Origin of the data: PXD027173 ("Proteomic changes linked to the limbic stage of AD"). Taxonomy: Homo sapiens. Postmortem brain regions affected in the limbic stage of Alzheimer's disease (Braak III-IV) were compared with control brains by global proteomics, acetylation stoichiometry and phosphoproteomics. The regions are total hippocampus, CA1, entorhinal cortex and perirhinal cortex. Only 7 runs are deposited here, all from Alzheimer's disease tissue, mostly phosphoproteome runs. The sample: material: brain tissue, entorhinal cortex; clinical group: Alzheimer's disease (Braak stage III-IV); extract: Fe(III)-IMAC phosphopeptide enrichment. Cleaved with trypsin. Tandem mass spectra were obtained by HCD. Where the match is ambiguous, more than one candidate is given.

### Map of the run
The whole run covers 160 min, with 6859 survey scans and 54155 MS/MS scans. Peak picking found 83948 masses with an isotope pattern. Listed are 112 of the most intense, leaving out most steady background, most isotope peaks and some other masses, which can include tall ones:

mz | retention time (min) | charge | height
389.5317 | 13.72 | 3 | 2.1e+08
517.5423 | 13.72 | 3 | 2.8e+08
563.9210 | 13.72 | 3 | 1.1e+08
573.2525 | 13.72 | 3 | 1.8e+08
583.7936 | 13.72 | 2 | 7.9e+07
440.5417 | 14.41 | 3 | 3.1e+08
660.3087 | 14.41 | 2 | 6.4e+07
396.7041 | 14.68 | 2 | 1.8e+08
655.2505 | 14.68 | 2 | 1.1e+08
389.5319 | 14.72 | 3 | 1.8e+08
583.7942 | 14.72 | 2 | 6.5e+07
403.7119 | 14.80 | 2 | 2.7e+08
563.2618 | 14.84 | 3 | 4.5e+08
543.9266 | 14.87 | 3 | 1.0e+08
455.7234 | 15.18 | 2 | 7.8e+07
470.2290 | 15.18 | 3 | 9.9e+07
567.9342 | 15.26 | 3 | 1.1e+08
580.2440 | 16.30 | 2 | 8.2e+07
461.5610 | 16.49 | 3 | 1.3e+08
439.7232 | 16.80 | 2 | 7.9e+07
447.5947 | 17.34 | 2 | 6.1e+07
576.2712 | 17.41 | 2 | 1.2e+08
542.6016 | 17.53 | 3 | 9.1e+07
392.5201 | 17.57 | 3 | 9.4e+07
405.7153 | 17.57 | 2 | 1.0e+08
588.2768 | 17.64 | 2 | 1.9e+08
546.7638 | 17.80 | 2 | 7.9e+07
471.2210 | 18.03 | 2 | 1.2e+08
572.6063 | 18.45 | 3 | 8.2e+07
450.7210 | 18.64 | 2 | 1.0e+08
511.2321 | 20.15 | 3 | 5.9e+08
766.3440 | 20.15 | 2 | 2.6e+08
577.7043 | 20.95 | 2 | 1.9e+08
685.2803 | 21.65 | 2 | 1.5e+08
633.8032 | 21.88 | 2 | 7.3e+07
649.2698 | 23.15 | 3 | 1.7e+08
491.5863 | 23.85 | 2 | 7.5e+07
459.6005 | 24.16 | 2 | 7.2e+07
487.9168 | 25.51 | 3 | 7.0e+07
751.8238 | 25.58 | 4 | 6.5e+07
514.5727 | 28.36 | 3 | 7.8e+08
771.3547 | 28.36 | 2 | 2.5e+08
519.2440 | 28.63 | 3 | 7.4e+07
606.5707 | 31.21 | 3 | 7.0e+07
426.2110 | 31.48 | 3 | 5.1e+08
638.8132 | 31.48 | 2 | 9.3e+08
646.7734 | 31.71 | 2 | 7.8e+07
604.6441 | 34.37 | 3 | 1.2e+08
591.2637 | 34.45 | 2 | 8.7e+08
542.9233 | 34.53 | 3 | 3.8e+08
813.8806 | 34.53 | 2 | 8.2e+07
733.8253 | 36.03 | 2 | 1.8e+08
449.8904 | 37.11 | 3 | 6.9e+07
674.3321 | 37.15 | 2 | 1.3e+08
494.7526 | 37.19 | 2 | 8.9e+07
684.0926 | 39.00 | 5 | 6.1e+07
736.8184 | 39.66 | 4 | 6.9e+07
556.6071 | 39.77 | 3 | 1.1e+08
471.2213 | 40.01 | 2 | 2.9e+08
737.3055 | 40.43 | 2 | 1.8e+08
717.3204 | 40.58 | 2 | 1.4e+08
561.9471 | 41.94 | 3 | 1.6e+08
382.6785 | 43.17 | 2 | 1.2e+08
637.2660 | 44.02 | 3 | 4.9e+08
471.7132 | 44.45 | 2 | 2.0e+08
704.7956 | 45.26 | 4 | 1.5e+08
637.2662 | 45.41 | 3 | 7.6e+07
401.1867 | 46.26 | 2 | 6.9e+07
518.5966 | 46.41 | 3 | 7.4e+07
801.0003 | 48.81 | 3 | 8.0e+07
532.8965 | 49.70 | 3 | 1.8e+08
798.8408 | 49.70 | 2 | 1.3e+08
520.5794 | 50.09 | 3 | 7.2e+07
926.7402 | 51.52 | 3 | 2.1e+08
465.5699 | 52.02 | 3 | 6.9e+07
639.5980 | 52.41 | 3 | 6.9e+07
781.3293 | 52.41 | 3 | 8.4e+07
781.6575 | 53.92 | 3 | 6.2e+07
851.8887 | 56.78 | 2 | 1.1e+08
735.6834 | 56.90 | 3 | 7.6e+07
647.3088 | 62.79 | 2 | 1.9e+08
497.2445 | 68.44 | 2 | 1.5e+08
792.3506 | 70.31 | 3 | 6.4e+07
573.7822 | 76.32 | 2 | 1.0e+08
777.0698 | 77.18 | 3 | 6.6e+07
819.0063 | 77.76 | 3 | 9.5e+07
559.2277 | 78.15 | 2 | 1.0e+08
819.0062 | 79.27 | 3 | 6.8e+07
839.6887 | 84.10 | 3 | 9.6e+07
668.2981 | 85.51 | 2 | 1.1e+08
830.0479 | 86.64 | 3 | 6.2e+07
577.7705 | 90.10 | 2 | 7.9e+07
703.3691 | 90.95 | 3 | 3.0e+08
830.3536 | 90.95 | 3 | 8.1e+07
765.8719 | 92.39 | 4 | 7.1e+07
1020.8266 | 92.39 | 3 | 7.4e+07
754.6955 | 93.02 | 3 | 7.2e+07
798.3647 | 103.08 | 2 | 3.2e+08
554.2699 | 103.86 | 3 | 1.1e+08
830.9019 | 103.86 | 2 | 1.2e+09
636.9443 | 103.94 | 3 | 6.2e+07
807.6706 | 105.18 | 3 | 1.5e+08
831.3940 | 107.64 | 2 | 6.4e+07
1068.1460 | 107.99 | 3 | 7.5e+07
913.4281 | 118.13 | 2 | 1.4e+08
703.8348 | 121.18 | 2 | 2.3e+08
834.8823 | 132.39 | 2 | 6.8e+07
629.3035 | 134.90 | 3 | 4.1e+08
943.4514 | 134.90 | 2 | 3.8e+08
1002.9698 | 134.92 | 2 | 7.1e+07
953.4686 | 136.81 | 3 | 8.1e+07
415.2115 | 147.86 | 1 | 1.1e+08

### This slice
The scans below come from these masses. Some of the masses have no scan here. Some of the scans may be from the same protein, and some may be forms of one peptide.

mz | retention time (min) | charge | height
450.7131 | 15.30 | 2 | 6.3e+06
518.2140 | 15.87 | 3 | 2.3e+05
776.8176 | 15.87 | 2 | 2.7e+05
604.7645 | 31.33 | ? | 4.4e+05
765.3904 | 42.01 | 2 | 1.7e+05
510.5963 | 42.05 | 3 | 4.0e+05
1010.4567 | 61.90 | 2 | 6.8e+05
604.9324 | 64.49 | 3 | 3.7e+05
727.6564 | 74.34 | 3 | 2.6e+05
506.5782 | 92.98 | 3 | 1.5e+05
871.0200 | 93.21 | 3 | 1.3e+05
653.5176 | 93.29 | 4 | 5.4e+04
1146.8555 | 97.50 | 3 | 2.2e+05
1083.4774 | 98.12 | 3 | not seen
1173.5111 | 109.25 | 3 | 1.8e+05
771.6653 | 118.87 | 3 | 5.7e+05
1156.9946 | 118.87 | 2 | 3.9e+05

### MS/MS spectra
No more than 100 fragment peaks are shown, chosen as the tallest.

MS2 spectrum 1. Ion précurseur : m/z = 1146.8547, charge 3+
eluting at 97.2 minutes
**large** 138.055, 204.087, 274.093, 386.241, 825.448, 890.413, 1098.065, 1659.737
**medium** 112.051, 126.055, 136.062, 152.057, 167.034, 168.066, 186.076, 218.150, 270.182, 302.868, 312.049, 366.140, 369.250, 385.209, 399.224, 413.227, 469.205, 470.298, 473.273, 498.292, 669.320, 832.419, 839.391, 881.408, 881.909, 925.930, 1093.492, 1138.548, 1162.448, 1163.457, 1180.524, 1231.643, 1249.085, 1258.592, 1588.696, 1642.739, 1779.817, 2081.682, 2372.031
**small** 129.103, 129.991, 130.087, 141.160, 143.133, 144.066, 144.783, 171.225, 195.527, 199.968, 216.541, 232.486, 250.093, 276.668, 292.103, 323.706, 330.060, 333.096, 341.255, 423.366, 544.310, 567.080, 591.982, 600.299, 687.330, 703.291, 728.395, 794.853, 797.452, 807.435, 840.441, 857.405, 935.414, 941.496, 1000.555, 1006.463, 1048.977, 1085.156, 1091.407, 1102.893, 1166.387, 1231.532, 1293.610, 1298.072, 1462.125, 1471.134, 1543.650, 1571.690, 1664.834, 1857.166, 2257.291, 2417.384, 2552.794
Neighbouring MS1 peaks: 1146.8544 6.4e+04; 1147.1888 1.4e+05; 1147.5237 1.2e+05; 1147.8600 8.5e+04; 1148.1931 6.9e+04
Annotated peaks: [(218.150, "y2 +AK"), (386.241, "y4 +PA"), (473.273, "y5 +S"), (544.310, "y6 +A"), (728.395, "y8 +PS"), (825.448, "y9 +P"), (413.227, "y9^2"), (1006.463, "y10 +T[Phospho]"), (1093.492, "y11 +S"), (1180.524, "y12 +S"), (1293.610, "y13 +L"), (1779.817, "y19"), (890.413, "y19^2"), (925.930, "y20^2 +A"), (1471.134, "y32^2"), (270.182, "b3 +VGI"), (369.250, "b4 +V"), (498.292, "b5 +E"), (840.441, "b9"), (941.496, "b10 +T"), (1588.696, "b17"), (1659.737, "b18 +A"), (130.087, "y1-NH3"), (807.435, "y9-H2O"), (881.408, "y19-H2O^2"), (1462.125, "y32-H2O^2"), (129.103, "a2"), (341.255, "a4"), (470.298, "a5"), (399.224, "int GIVE"), (881.909, "y19-H2O^2+i")]
Best match: VGIVEPSSATSGDSDDAAPSGSGTLSST[Phospho]PPSASPAAK
Confidence: 0.80
Alternative assignments: VGIVEPSSATSGDSDDAAPSGSGTLSS[Phospho]TPPSASPAAK [0.05]
Positional isomers that this scan does not fully resolve.
From: Phosphofurin acidic cluster sorting protein 2 (PACS2, Q86VP3)

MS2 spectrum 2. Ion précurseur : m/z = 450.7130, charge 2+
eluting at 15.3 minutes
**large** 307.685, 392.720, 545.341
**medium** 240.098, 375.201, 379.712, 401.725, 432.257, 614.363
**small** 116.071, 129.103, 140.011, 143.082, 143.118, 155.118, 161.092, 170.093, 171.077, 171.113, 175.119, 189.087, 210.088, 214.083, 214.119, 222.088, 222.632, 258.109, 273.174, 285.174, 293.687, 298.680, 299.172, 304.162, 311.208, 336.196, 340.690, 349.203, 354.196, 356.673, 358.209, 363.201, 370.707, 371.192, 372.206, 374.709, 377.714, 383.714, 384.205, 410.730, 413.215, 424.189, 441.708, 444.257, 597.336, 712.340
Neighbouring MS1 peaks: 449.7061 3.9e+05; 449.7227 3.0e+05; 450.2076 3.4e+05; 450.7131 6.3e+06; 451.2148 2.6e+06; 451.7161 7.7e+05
Annotated peaks: [(175.119, "y1 +R"), (304.162, "y2 +E"), (432.257, "y3 +K"), (545.341, "y4 +L"), (273.174, "y4^2"), (712.340, "y5 +S[Phospho]"), (356.673, "y5^2"), (189.087, "b2 +ST"), (614.363, "y5-H3PO4"), (307.685, "y5-H3PO4^2"), (358.209, "y6-H3PO4^2"), (171.077, "b2-H2O"), (258.109, "b3-H3PO4"), (371.192, "b4-H3PO4"), (161.092, "a2"), (401.725, "precursor-H3PO4^2"), (441.708, "precursor-H2O^2")]
Best match: STS[Phospho]LKER
Confidence: 0.99
From: Phosphofurin acidic cluster sorting protein 2 (PACS2, Q86VP3)

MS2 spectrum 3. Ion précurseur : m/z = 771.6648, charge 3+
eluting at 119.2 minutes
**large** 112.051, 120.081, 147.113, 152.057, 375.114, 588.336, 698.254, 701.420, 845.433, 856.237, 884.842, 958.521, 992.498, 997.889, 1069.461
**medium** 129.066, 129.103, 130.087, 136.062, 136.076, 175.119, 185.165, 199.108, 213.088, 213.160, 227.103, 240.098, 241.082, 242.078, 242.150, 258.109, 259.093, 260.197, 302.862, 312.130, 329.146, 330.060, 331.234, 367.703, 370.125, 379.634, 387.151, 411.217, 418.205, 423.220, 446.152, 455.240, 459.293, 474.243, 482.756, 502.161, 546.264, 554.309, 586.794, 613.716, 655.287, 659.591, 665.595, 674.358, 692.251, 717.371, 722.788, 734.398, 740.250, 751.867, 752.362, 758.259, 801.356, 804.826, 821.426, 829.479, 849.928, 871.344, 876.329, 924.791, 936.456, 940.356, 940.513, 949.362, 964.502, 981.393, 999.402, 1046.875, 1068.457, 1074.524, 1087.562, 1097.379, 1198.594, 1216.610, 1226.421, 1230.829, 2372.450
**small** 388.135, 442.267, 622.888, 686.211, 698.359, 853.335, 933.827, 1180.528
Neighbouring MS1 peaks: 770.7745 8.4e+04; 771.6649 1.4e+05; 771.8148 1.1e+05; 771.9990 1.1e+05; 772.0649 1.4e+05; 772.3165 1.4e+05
Annotated peaks: [(147.113, "y1 +K"), (260.197, "y2 +I"), (331.234, "y3 +A"), (459.293, "y4 +Q"), (588.336, "y5 +E"), (701.420, "y6 +I"), (829.479, "y7 +Q"), (958.521, "y8 +E"), (1087.562, "y9 +E"), (1216.610, "y10 +E"), (856.237, "b8"), (1097.379, "b10 +LQ"), (1226.421, "b11 +E"), (129.103, "y1-H2O"), (130.087, "y1-NH3"), (442.267, "y4-NH3"), (940.513, "y8-H2O"), (1198.594, "y10-H2O"), (312.130, "b4-H3PO4"), (758.259, "b8-H3PO4"), (871.344, "b9-H3PO4"), (999.402, "b10-H3PO4"), (329.146, "int EQA"), (370.125, "int EEE-H2O"), (387.151, "int QEE"), (388.135, "int EEE")]
Best match: GQGS[Phospho]SEDDLQEEEQIEQAIK
Confidence: 0.65
Alternative assignments: GQGSS[Phospho]EDDLQEEEQIEQAIK [0.35]
Positional isomers that this scan does not fully resolve.
From: Secretogranin-2 (SCG2, P13521)

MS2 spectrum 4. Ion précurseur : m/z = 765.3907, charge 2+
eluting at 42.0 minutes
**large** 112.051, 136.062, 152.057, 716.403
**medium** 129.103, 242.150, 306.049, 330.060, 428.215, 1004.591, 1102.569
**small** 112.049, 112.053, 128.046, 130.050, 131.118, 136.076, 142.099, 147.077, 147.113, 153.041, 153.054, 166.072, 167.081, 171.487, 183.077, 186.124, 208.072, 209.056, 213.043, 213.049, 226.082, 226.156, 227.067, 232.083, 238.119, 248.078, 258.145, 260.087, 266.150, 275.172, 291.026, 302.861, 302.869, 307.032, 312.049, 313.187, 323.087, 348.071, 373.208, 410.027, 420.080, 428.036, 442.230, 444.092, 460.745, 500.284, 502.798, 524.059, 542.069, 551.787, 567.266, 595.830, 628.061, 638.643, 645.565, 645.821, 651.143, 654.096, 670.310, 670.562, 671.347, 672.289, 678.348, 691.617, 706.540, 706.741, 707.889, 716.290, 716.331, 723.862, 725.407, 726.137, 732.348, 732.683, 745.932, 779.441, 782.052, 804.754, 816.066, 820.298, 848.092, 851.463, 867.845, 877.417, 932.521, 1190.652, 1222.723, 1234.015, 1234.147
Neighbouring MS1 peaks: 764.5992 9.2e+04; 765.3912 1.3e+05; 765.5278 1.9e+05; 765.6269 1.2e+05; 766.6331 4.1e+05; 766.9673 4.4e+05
Annotated peaks: [(147.113, "y1 +K"), (275.172, "y2 +Q"), (500.284, "y4 +PQ"), (877.417, "y7 +PIS[Phospho]"), (1102.569, "y9 +PK"), (551.787, "y9^2"), (242.150, "b2 +LQ"), (313.187, "b3 +A"), (428.215, "b4 +D"), (129.103, "y1-H2O"), (258.145, "y2-NH3"), (779.441, "y7-H3PO4"), (1004.591, "y9-H3PO4"), (502.798, "y9-H3PO4^2"), (1190.652, "y11-H3PO4"), (595.830, "y11-H3PO4^2"), (932.521, "b9-H3PO4"), (716.403, "precursor-H3PO4^2")]
Best match: LQADPKPIS[Phospho]PQQK
Confidence: 0.99
From: Protein cordon-bleu (COBL, O75128)

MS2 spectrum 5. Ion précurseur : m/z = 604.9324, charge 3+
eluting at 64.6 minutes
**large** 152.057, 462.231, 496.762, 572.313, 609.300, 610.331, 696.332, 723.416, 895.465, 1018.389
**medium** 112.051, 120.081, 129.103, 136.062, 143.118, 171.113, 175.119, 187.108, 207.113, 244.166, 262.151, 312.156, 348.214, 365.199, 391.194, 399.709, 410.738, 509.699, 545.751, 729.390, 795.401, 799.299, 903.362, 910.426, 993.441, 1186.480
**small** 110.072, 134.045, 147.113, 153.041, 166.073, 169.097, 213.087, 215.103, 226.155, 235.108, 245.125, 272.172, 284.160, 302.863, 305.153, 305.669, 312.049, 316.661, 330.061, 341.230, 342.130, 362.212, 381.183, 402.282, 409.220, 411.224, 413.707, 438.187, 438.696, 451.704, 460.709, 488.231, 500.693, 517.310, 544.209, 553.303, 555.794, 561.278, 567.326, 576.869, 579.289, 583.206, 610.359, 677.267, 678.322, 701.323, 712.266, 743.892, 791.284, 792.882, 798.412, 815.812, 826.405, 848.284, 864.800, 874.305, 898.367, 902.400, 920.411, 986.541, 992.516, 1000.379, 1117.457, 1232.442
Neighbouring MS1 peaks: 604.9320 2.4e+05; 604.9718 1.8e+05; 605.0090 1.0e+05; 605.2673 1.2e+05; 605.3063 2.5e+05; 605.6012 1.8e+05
Annotated peaks: [(175.119, "y1 +R"), (262.151, "y2 +S"), (391.194, "y3 +E"), (462.231, "y4 +A"), (609.300, "y5 +F"), (305.153, "y5^2"), (696.332, "y6 +S"), (795.401, "y7 +V"), (910.426, "y8 +D"), (171.113, "b2 +AV"), (409.220, "b4 +TH"), (677.267, "b6 +TS[Phospho]"), (903.362, "b8 +PE"), (1018.389, "b9 +D"), (509.699, "b9^2"), (1117.457, "b10 +V"), (245.125, "y2-NH3"), (678.322, "y6-H2O"), (579.289, "b6-H3PO4"), (920.411, "b9-H3PO4"), (1000.379, "b9-H2O"), (460.709, "b9-H3PO4^2"), (500.693, "b9-H2O^2"), (1186.480, "b11-H2O"), (143.118, "a2"), (244.166, "a3"), (342.130, "int PED"), (110.072, "Imm-H"), (120.081, "Imm-F")]
Best match: AVTHTS[Phospho]PEDVSFAESR
Confidence: 0.75
Alternative assignments: AVTHT[Phospho]SPEDVSFAESR [0.20]
Positional isomers that this scan does not fully resolve.
From: Tubulin-specific chaperone D (TBCD, Q9BTW9)

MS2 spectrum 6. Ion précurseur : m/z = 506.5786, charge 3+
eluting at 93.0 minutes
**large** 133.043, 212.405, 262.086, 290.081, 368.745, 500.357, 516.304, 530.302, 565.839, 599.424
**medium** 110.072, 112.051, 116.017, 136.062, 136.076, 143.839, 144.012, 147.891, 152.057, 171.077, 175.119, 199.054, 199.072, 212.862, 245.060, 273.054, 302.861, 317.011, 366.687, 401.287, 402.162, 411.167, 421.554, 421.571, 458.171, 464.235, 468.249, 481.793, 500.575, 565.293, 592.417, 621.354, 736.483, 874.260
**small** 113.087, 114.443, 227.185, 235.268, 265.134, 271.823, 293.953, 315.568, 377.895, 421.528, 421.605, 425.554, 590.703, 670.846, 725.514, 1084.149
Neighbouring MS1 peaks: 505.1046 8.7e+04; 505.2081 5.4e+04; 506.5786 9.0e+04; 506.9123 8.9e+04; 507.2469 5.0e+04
Annotated peaks: [(175.119, "y1 +R"), (401.287, "y3 +LL"), (500.357, "y4 +V"), (599.424, "y5 +V"), (736.483, "y6 +H"), (368.745, "y6^2"), (481.793, "y8^2 +PE"), (565.293, "y9^2 +S[Phospho]"), (290.081, "b2 +C[Carbamidomethyl]E"), (516.304, "y9-H3PO4^2"), (565.839, "y10-H3PO4^2"), (458.171, "b4-H3PO4"), (411.167, "b7-H3PO4^2"), (133.043, "a1"), (262.086, "a2"), (500.575, "precursor-H2O^3"), (110.072, "Imm-H")]
Best match: C[Carbamidomethyl]EVS[Phospho]PEHVVLLR
Confidence: 0.99
From: Protein cordon-bleu (COBL, O75128)

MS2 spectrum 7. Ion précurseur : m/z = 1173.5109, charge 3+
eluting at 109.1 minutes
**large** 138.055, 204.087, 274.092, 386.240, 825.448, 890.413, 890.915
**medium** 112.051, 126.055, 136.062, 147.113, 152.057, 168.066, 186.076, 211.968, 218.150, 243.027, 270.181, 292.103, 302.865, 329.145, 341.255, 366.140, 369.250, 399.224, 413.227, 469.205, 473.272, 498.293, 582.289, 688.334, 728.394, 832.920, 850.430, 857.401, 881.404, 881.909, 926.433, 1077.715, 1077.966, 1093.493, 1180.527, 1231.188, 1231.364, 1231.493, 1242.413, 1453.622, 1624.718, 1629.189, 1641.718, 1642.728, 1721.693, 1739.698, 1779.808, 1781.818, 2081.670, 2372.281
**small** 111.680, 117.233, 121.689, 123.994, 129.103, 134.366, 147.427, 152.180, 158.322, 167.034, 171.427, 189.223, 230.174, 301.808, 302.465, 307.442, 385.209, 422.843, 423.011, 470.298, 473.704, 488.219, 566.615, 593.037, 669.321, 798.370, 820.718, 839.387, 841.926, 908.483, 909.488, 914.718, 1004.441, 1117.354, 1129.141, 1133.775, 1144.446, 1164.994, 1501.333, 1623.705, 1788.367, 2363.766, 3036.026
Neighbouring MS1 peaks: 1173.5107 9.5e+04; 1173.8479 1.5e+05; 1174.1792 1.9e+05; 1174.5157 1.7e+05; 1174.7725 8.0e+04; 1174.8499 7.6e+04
Annotated peaks: [(147.113, "y1 +K"), (218.150, "y2 +A"), (386.240, "y4 +PA"), (473.272, "y5 +S"), (728.394, "y8 +PSA"), (825.448, "y9 +P"), (413.227, "y9^2"), (1093.493, "y11 +ST[Phospho]"), (1180.527, "y12 +S"), (798.370, "y17^2"), (1779.808, "y19 +PS"), (890.413, "y19^2"), (270.181, "b3 +VGI"), (369.250, "b4 +V"), (498.293, "b5 +E"), (1739.698, "b18"), (908.483, "y10-H3PO4"), (881.404, "y19-H2O^2"), (1641.718, "b18-H3PO4"), (1721.693, "b18-H2O"), (129.103, "a2"), (341.255, "a4"), (470.298, "a5"), (329.145, "int PSGS"), (399.224, "int GIVE"), (881.909, "y19-H2O^2+i"), (890.915, "y19^2+i"), (909.488, "y10-H3PO4+i"), (1642.728, "b18-H3PO4+i")]
Best match: VGIVEPSSATS[Phospho]GDSDDAAPSGSGTLSST[Phospho]PPSASPAAK
Confidence: 0.20
Alternative assignments: VGIVEPSSAT[Phospho]SGDSDDAAPSGSGTLSST[Phospho]PPSASPAAK [0.15]; VGIVEPSS[Phospho]ATSGDSDDAAPSGSGTLSST[Phospho]PPSASPAAK [0.15]; VGIVEPS[Phospho]SATSGDSDDAAPSGSGTLSST[Phospho]PPSASPAAK [0.15]
Positional isomers that this scan does not fully resolve.
From: Phosphofurin acidic cluster sorting protein 2 (PACS2, Q86VP3), if the peptide is right

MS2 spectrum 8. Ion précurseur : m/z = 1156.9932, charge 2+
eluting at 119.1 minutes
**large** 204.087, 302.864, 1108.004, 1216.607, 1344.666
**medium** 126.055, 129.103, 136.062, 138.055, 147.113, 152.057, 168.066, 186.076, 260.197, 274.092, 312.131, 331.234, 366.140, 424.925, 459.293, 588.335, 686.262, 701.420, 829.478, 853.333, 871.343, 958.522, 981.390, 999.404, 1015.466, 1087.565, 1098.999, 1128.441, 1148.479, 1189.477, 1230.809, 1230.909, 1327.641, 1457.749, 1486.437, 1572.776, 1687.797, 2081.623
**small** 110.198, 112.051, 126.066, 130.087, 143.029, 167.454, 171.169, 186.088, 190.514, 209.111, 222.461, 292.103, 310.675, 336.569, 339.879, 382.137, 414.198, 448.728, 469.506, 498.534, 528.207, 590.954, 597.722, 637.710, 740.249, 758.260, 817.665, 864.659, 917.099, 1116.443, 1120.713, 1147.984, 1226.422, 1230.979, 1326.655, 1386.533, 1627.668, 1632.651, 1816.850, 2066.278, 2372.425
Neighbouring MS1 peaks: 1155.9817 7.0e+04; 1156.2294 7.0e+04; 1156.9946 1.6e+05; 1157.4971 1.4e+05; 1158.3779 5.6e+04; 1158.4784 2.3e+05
Annotated peaks: [(147.113, "y1 +K"), (260.197, "y2 +I"), (331.234, "y3 +A"), (459.293, "y4 +Q"), (588.335, "y5 +E"), (701.420, "y6 +I"), (829.478, "y7 +Q"), (958.522, "y8 +E"), (1087.565, "y9 +E"), (1216.607, "y10 +E"), (1344.666, "y11 +Q"), (1457.749, "y12 +L"), (1572.776, "y13 +D"), (1687.797, "y14 +D"), (1816.850, "y15 +E"), (186.088, "b2 +GQ"), (1226.422, "b11"), (129.103, "y1-H2O"), (130.087, "y1-NH3"), (1326.655, "y11-H2O"), (1327.641, "y11-NH3"), (1015.466, "y18-H3PO4^2"), (312.131, "b4-H3PO4"), (528.207, "b6-H3PO4"), (758.260, "b8-H3PO4"), (871.343, "b9-H3PO4"), (999.404, "b10-H3PO4"), (1128.441, "b11-H3PO4"), (1386.533, "b13-H3PO4"), (1627.668, "b15-H3PO4"), (1108.004, "precursor-H3PO4^2"), (1147.984, "precursor-H2O^2"), (1148.479, "precursor-NH3^2")]
Best match: GQGS[Phospho]SEDDLQEEEQIEQAIK
Confidence: 0.80
Alternative assignments: GQGSS[Phospho]EDDLQEEEQIEQAIK [0.15]
Positional isomers that this scan does not fully resolve.
From: Secretogranin-2 (SCG2, P13521)

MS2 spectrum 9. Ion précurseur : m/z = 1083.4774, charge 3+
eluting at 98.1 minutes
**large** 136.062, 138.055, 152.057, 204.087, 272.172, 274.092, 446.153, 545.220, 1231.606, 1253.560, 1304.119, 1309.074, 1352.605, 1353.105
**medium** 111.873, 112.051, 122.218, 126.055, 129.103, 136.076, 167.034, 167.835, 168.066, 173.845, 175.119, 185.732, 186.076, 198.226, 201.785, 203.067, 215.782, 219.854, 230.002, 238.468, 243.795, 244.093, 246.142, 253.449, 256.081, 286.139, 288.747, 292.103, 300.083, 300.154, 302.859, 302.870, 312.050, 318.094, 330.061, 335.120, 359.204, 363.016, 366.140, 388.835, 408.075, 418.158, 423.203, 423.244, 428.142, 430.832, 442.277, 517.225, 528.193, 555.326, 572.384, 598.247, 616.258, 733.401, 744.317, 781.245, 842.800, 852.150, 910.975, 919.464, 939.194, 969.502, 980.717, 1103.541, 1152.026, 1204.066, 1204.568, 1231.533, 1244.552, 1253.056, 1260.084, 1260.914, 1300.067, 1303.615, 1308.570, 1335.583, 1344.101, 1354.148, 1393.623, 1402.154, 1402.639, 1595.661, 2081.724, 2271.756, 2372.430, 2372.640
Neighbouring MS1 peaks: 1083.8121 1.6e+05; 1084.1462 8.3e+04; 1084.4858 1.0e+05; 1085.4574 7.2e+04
Annotated peaks: [(969.502, "y8"), (910.975, "y16^2"), (1152.026, "y20^2"), (1253.056, "y22^2 +SD"), (1352.605, "y24^2 +AQ"), (203.067, "b2 +DS"), (318.094, "b3 +D"), (446.153, "b4 +Q"), (545.220, "b5 +V"), (616.258, "b6 +A"), (744.317, "b7 +Q"), (129.103, "y1-H2O"), (1204.066, "y22-H3PO4^2"), (1244.552, "y22-NH3^2"), (1308.570, "y23-NH3^2"), (1303.615, "y24-H3PO4^2"), (1344.101, "y24-NH3^2"), (1393.623, "y25-NH3^2"), (300.083, "b3-H2O"), (428.142, "b4-H2O"), (528.193, "b5-NH3"), (598.247, "b6-H2O"), (418.158, "a4"), (517.225, "a5"), (300.154, "int LGE"), (1204.568, "y22-H3PO4^2+i"), (1253.560, "y22^2+i"), (1309.074, "y23-NH3^2+i"), (1353.105, "y24^2+i")]
Best match: DSDQVAQSDGEES[Phospho]PAAEEQLLGEHIKEEK
Confidence: 0.90
From: Protein transport protein Sec31A (SEC31A, O94979)

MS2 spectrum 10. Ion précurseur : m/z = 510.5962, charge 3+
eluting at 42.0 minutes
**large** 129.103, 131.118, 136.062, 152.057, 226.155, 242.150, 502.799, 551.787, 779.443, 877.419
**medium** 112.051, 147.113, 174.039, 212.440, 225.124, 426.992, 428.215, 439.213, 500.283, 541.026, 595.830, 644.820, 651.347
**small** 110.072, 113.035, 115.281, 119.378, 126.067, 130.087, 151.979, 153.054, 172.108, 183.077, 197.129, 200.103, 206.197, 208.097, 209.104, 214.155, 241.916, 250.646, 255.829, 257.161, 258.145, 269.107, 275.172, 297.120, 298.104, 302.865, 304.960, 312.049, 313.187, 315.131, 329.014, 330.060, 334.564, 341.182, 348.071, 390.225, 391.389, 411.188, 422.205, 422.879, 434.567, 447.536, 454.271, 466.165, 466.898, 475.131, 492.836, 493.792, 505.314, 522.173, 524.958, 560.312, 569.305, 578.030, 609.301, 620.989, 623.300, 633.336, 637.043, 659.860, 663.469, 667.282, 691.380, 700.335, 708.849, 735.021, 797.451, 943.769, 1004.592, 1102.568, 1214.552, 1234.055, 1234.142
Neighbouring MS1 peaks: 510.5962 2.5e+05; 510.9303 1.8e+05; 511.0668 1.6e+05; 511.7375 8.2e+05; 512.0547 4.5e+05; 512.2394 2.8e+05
Same neutral mass as scan 4, in a different charge state and at about the same time. Shared peaks include that scan's b3, b4, y1, y2, y4, y7, y9 and y9^2.
Annotated peaks: [(147.113, "y1 +K"), (275.172, "y2 +Q"), (500.283, "y4 +PQ"), (250.646, "y4^2"), (667.282, "y5 +S[Phospho]"), (877.419, "y7 +PI"), (439.213, "y7^2"), (1102.568, "y9 +PK"), (551.787, "y9^2"), (609.301, "y10^2 +D"), (644.820, "y11^2 +A"), (708.849, "y12^2 +Q"), (242.150, "b2 +LQ"), (313.187, "b3 +A"), (428.215, "b4 +D"), (129.103, "y1-H2O"), (130.087, "y1-NH3"), (257.161, "y2-H2O"), (258.145, "y2-NH3"), (569.305, "y5-H3PO4"), (779.443, "y7-H3PO4"), (390.225, "y7-H3PO4^2"), (454.271, "y8-H3PO4^2"), (1004.592, "y9-H3PO4"), (502.799, "y9-H3PO4^2"), (560.312, "y10-H3PO4^2"), (595.830, "y11-H3PO4^2"), (659.860, "y12-H3PO4^2"), (700.335, "y12-NH3^2"), (225.124, "b2-NH3"), (411.188, "b4-NH3"), (214.155, "a2"), (172.108, "int QA-CO"), (200.103, "int QA"), (226.155, "int PK"), (315.131, "int QAD"), (341.182, "int DPK")]
Best match: LQADPKPIS[Phospho]PQQK
Confidence: 0.99
From: Protein cordon-bleu (COBL, O75128)

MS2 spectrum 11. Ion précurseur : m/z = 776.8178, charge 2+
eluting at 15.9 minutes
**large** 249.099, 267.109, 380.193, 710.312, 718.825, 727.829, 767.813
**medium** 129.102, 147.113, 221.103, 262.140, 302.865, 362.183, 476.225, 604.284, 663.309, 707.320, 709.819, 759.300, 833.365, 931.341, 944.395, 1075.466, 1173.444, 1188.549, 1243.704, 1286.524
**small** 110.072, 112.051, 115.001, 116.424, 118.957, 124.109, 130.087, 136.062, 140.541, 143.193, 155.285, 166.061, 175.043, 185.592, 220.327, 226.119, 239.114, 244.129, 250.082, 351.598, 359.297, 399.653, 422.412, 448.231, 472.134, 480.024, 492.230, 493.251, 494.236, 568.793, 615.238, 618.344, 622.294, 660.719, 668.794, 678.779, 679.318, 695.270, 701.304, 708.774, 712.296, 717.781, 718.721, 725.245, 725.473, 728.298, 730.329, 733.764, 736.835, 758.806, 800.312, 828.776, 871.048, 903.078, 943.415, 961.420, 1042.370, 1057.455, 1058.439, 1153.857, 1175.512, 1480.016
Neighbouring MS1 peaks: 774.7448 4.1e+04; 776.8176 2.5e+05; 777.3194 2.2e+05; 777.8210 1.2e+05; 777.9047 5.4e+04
Annotated peaks: [(147.113, "y1 +K"), (262.140, "y2 +D"), (492.230, "y4 +ET"), (707.320, "y6 +SQ"), (931.341, "y8 +GS[Phospho]"), (1173.444, "y10 +NQ"), (1286.524, "y11 +L"), (712.296, "y12^2 +H"), (267.109, "b2 +EH"), (380.193, "b3 +L"), (494.236, "b4 +N"), (622.294, "b5 +Q"), (679.318, "b6 +G"), (129.102, "y1-H2O"), (130.087, "y1-NH3"), (244.129, "y2-H2O"), (833.365, "y8-H3PO4"), (961.420, "y9-H3PO4"), (1042.370, "y9-NH3"), (1075.466, "y10-H3PO4"), (1188.549, "y11-H3PO4"), (663.309, "y12-H3PO4^2"), (249.099, "b2-H2O"), (362.183, "b3-H2O"), (476.225, "b4-H2O"), (604.284, "b5-H2O"), (239.114, "a2"), (727.829, "precursor-H3PO4^2"), (767.813, "precursor-H2O^2"), (493.251, "int HLNQ"), (110.072, "Imm-H")]
Best match: EHLNQGS[Phospho]SQETDK
Confidence: 0.95
From: Secretogranin-2 (SCG2, P13521)

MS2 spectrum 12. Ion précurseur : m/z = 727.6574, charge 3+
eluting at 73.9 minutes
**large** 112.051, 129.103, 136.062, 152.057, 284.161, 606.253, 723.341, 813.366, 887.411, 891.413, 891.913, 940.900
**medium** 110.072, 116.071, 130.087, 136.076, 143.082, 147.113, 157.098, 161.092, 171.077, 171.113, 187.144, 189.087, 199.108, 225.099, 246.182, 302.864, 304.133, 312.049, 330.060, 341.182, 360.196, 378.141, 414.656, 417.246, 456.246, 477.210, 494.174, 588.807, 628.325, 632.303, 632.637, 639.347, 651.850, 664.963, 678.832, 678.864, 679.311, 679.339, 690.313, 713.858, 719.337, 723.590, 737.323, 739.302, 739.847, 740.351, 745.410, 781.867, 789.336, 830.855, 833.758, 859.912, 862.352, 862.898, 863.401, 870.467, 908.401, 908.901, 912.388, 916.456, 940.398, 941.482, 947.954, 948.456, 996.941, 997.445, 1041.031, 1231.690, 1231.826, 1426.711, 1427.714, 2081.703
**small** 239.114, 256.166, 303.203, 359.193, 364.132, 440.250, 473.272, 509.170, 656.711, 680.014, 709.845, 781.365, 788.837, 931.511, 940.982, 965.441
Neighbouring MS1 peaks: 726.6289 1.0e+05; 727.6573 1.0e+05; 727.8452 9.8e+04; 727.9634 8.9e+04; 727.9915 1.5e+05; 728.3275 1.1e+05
Annotated peaks: [(147.113, "y1 +K"), (246.182, "y2 +V"), (303.203, "y3 +G"), (417.246, "y4 +N"), (887.411, "y8"), (739.302, "y13^2"), (788.837, "y14^2 +V"), (862.352, "y15^2 +M[Oxidation]"), (940.398, "y17^2 +GV"), (996.941, "y18^2 +I"), (664.963, "y18^3"), (189.087, "b2 +ST"), (359.193, "b4 +IG"), (129.103, "y1-H2O"), (130.087, "y1-NH3"), (690.313, "y13-H3PO4^2"), (739.847, "y14-H3PO4^2"), (813.366, "y15-H3PO4^2"), (862.898, "y16-H3PO4^2"), (891.413, "y17-H3PO4^2"), (908.401, "y17-CH4SO^2"), (947.954, "y18-H3PO4^2"), (171.077, "b2-H2O"), (284.161, "b3-H2O"), (341.182, "b4-H2O"), (440.250, "b5-H2O"), (161.092, "a2"), (304.133, "int GVM[Oxidation]"), (110.072, "Imm-H"), (740.351, "y14-H3PO4^2+i"), (789.336, "y14^2+i"), (863.401, "y16-H3PO4^2+i"), (891.913, "y17-H3PO4^2+i"), (948.456, "y18-H3PO4^2+i"), (997.445, "y18^2+i")]
Best match: STIGVM[Oxidation]VTAS[Phospho]HNPEEDNGVK
Confidence: 0.50
Alternative assignments: STIGVM[Oxidation]VT[Phospho]ASHNPEEDNGVK [0.45]
Positional isomers that this scan does not fully resolve.
From: Phosphoacetylglucosamine mutase (PGM3, O95394)

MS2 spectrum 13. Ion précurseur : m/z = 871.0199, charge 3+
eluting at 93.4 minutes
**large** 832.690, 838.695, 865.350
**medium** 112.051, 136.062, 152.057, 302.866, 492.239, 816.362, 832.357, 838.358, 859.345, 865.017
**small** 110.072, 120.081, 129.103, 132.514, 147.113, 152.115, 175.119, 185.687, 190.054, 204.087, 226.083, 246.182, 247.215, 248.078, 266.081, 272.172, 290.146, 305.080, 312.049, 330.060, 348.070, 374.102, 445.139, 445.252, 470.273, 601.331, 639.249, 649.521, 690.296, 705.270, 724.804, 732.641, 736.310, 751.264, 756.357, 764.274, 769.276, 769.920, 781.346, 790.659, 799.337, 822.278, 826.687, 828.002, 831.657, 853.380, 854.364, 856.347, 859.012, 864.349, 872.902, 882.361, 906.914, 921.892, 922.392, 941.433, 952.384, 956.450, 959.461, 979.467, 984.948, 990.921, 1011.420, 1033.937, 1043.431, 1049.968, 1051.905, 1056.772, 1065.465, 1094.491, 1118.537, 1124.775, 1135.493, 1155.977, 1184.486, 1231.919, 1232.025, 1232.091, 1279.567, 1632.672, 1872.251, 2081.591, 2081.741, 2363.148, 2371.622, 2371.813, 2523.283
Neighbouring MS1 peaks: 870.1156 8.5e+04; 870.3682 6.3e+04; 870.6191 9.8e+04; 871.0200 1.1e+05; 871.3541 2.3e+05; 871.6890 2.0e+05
Annotated peaks: [(175.119, "y1 +R"), (492.239, "y3 +WM"), (736.310, "y5 +ED"), (865.350, "y6 +E"), (952.384, "y7 +S"), (1065.465, "y8 +L"), (921.892, "y14^2"), (1033.937, "y16^2 +SH"), (1155.977, "y18^2 +DE"), (1184.486, "y19^2 +G"), (828.002, "y20^3 +N"), (769.276, "b7"), (882.361, "b8 +L"), (690.296, "b12^2"), (816.362, "y13-H3PO4^2"), (856.347, "y13-H2O^2"), (872.902, "y14-H3PO4^2"), (941.433, "y15-H3PO4^2"), (984.948, "y16-H3PO4^2"), (1135.493, "y19-H3PO4^2"), (226.083, "b2-H2O"), (751.264, "b7-H2O"), (864.349, "b8-H2O"), (724.804, "b13-H3PO4^2"), (781.346, "b14-H3PO4^2"), (1011.420, "b18-H3PO4^2"), (1051.905, "b18-NH3^2"), (854.364, "a8"), (838.358, "precursor-H3PO4^3"), (865.017, "precursor-H2O^3"), (110.072, "Imm-H"), (838.695, "precursor-H3PO4^3+i"), (922.392, "y14^2+i")]
Best match: ENGDESHLPERDS[Phospho]LSEEDWMR
Confidence: 0.99
From: Secretogranin-2 (SCG2, P13521)

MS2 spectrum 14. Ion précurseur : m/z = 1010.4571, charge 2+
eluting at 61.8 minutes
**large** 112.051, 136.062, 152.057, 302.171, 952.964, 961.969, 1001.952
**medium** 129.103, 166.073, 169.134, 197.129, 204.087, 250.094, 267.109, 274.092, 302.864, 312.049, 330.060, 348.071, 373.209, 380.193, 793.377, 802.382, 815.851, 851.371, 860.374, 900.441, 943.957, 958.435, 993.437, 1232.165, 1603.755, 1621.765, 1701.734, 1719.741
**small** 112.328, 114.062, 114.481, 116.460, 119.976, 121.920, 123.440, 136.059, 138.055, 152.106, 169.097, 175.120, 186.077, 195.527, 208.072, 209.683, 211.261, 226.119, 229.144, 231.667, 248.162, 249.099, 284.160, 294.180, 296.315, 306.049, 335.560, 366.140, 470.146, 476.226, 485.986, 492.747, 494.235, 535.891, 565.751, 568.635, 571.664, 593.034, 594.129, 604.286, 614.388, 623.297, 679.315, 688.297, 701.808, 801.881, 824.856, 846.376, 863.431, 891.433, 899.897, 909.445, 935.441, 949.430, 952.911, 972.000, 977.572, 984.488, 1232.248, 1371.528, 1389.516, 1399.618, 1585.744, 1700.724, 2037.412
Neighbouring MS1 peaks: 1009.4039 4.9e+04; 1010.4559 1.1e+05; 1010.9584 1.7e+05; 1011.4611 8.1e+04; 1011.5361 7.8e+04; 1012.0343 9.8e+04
Annotated peaks: [(302.171, "y3 +PVS"), (373.209, "y4 +A"), (614.388, "y6 +KL"), (267.109, "b2 +EH"), (380.193, "b3 +L"), (494.235, "b4 +N"), (679.315, "b6 +QG"), (284.160, "y3-H2O"), (249.099, "b2-H2O"), (476.226, "b4-H2O"), (604.286, "b5-H2O"), (1700.724, "b15-H2O"), (949.430, "b17-NH3^2"), (1001.952, "precursor-NH3^2")]
Best match: EHLNQGSSQET[Phospho]DKLAPVS
Confidence: 0.45
Alternative assignments: EHLNQGSS[Phospho]QETDKLAPVS [0.20]; EHLNQGS[Phospho]SQETDKLAPVS [0.15]
Positional isomers that this scan does not fully resolve.
From: Secretogranin-2 (SCG2, P13521)

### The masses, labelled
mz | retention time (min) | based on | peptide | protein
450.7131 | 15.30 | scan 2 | STS[Phospho]LKER | PACS2
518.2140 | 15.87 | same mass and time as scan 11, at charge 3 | EHLNQGS[Phospho]SQETDK | SCG2
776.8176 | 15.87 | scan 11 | EHLNQGS[Phospho]SQETDK | SCG2
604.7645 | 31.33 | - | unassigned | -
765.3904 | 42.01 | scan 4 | LQADPKPIS[Phospho]PQQK | COBL
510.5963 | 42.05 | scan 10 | LQADPKPIS[Phospho]PQQK | COBL
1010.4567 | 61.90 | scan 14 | EHLNQGSSQET[Phospho]DKLAPVS (site uncertain) | SCG2
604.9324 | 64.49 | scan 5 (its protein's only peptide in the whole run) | AVTHTS[Phospho]PEDVSFAESR (site uncertain) | TBCD (rests on one peptide)
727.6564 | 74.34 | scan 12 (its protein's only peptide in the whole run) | STIGVM[Oxidation]VTAS[Phospho]HNPEEDNGVK (site uncertain) | PGM3 (rests on one peptide)
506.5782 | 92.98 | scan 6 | C[Carbamidomethyl]EVS[Phospho]PEHVVLLR | COBL
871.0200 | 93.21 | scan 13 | ENGDESHLPERDS[Phospho]LSEEDWMR | SCG2
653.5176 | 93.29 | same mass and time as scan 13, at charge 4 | ENGDESHLPERDS[Phospho]LSEEDWMR | SCG2
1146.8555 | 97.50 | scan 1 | VGIVEPSSATSGDSDDAAPSGSGTLSST[Phospho]PPSASPAAK (site uncertain) | PACS2
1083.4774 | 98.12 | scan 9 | DSDQVAQSDGEES[Phospho]PAAEEQLLGEHIKEEK | SEC31A
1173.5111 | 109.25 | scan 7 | VGIVEPSSATS[Phospho]GDSDDAAPSGSGTLSST[Phospho]PPSASPAAK (only a guess) | PACS2, if the peptide is right
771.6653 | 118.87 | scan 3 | GQGS[Phospho]SEDDLQEEEQIEQAIK (site uncertain) | SCG2
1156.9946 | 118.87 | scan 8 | GQGS[Phospho]SEDDLQEEEQIEQAIK (site uncertain) | SCG2

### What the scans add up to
- Scans 1 and 2: 2 peptides of Phosphofurin acidic cluster sorting protein 2 (PACS2, Q86VP3). These scans cover residues 435-441 and 681-717 of its 889 residues. Scan 7 may belong here too.
- Scans 3, 8, 11, 13 and 14: 4 peptides of Secretogranin-2 (SCG2, P13521). These scans cover residues 92-112 and 529-566 of its 617 residues.
- Scans 4, 6 and 10: 2 peptides of Protein cordon-bleu (COBL, O75128). These scans cover residues 188-199 and 807-819 of its 1261 residues.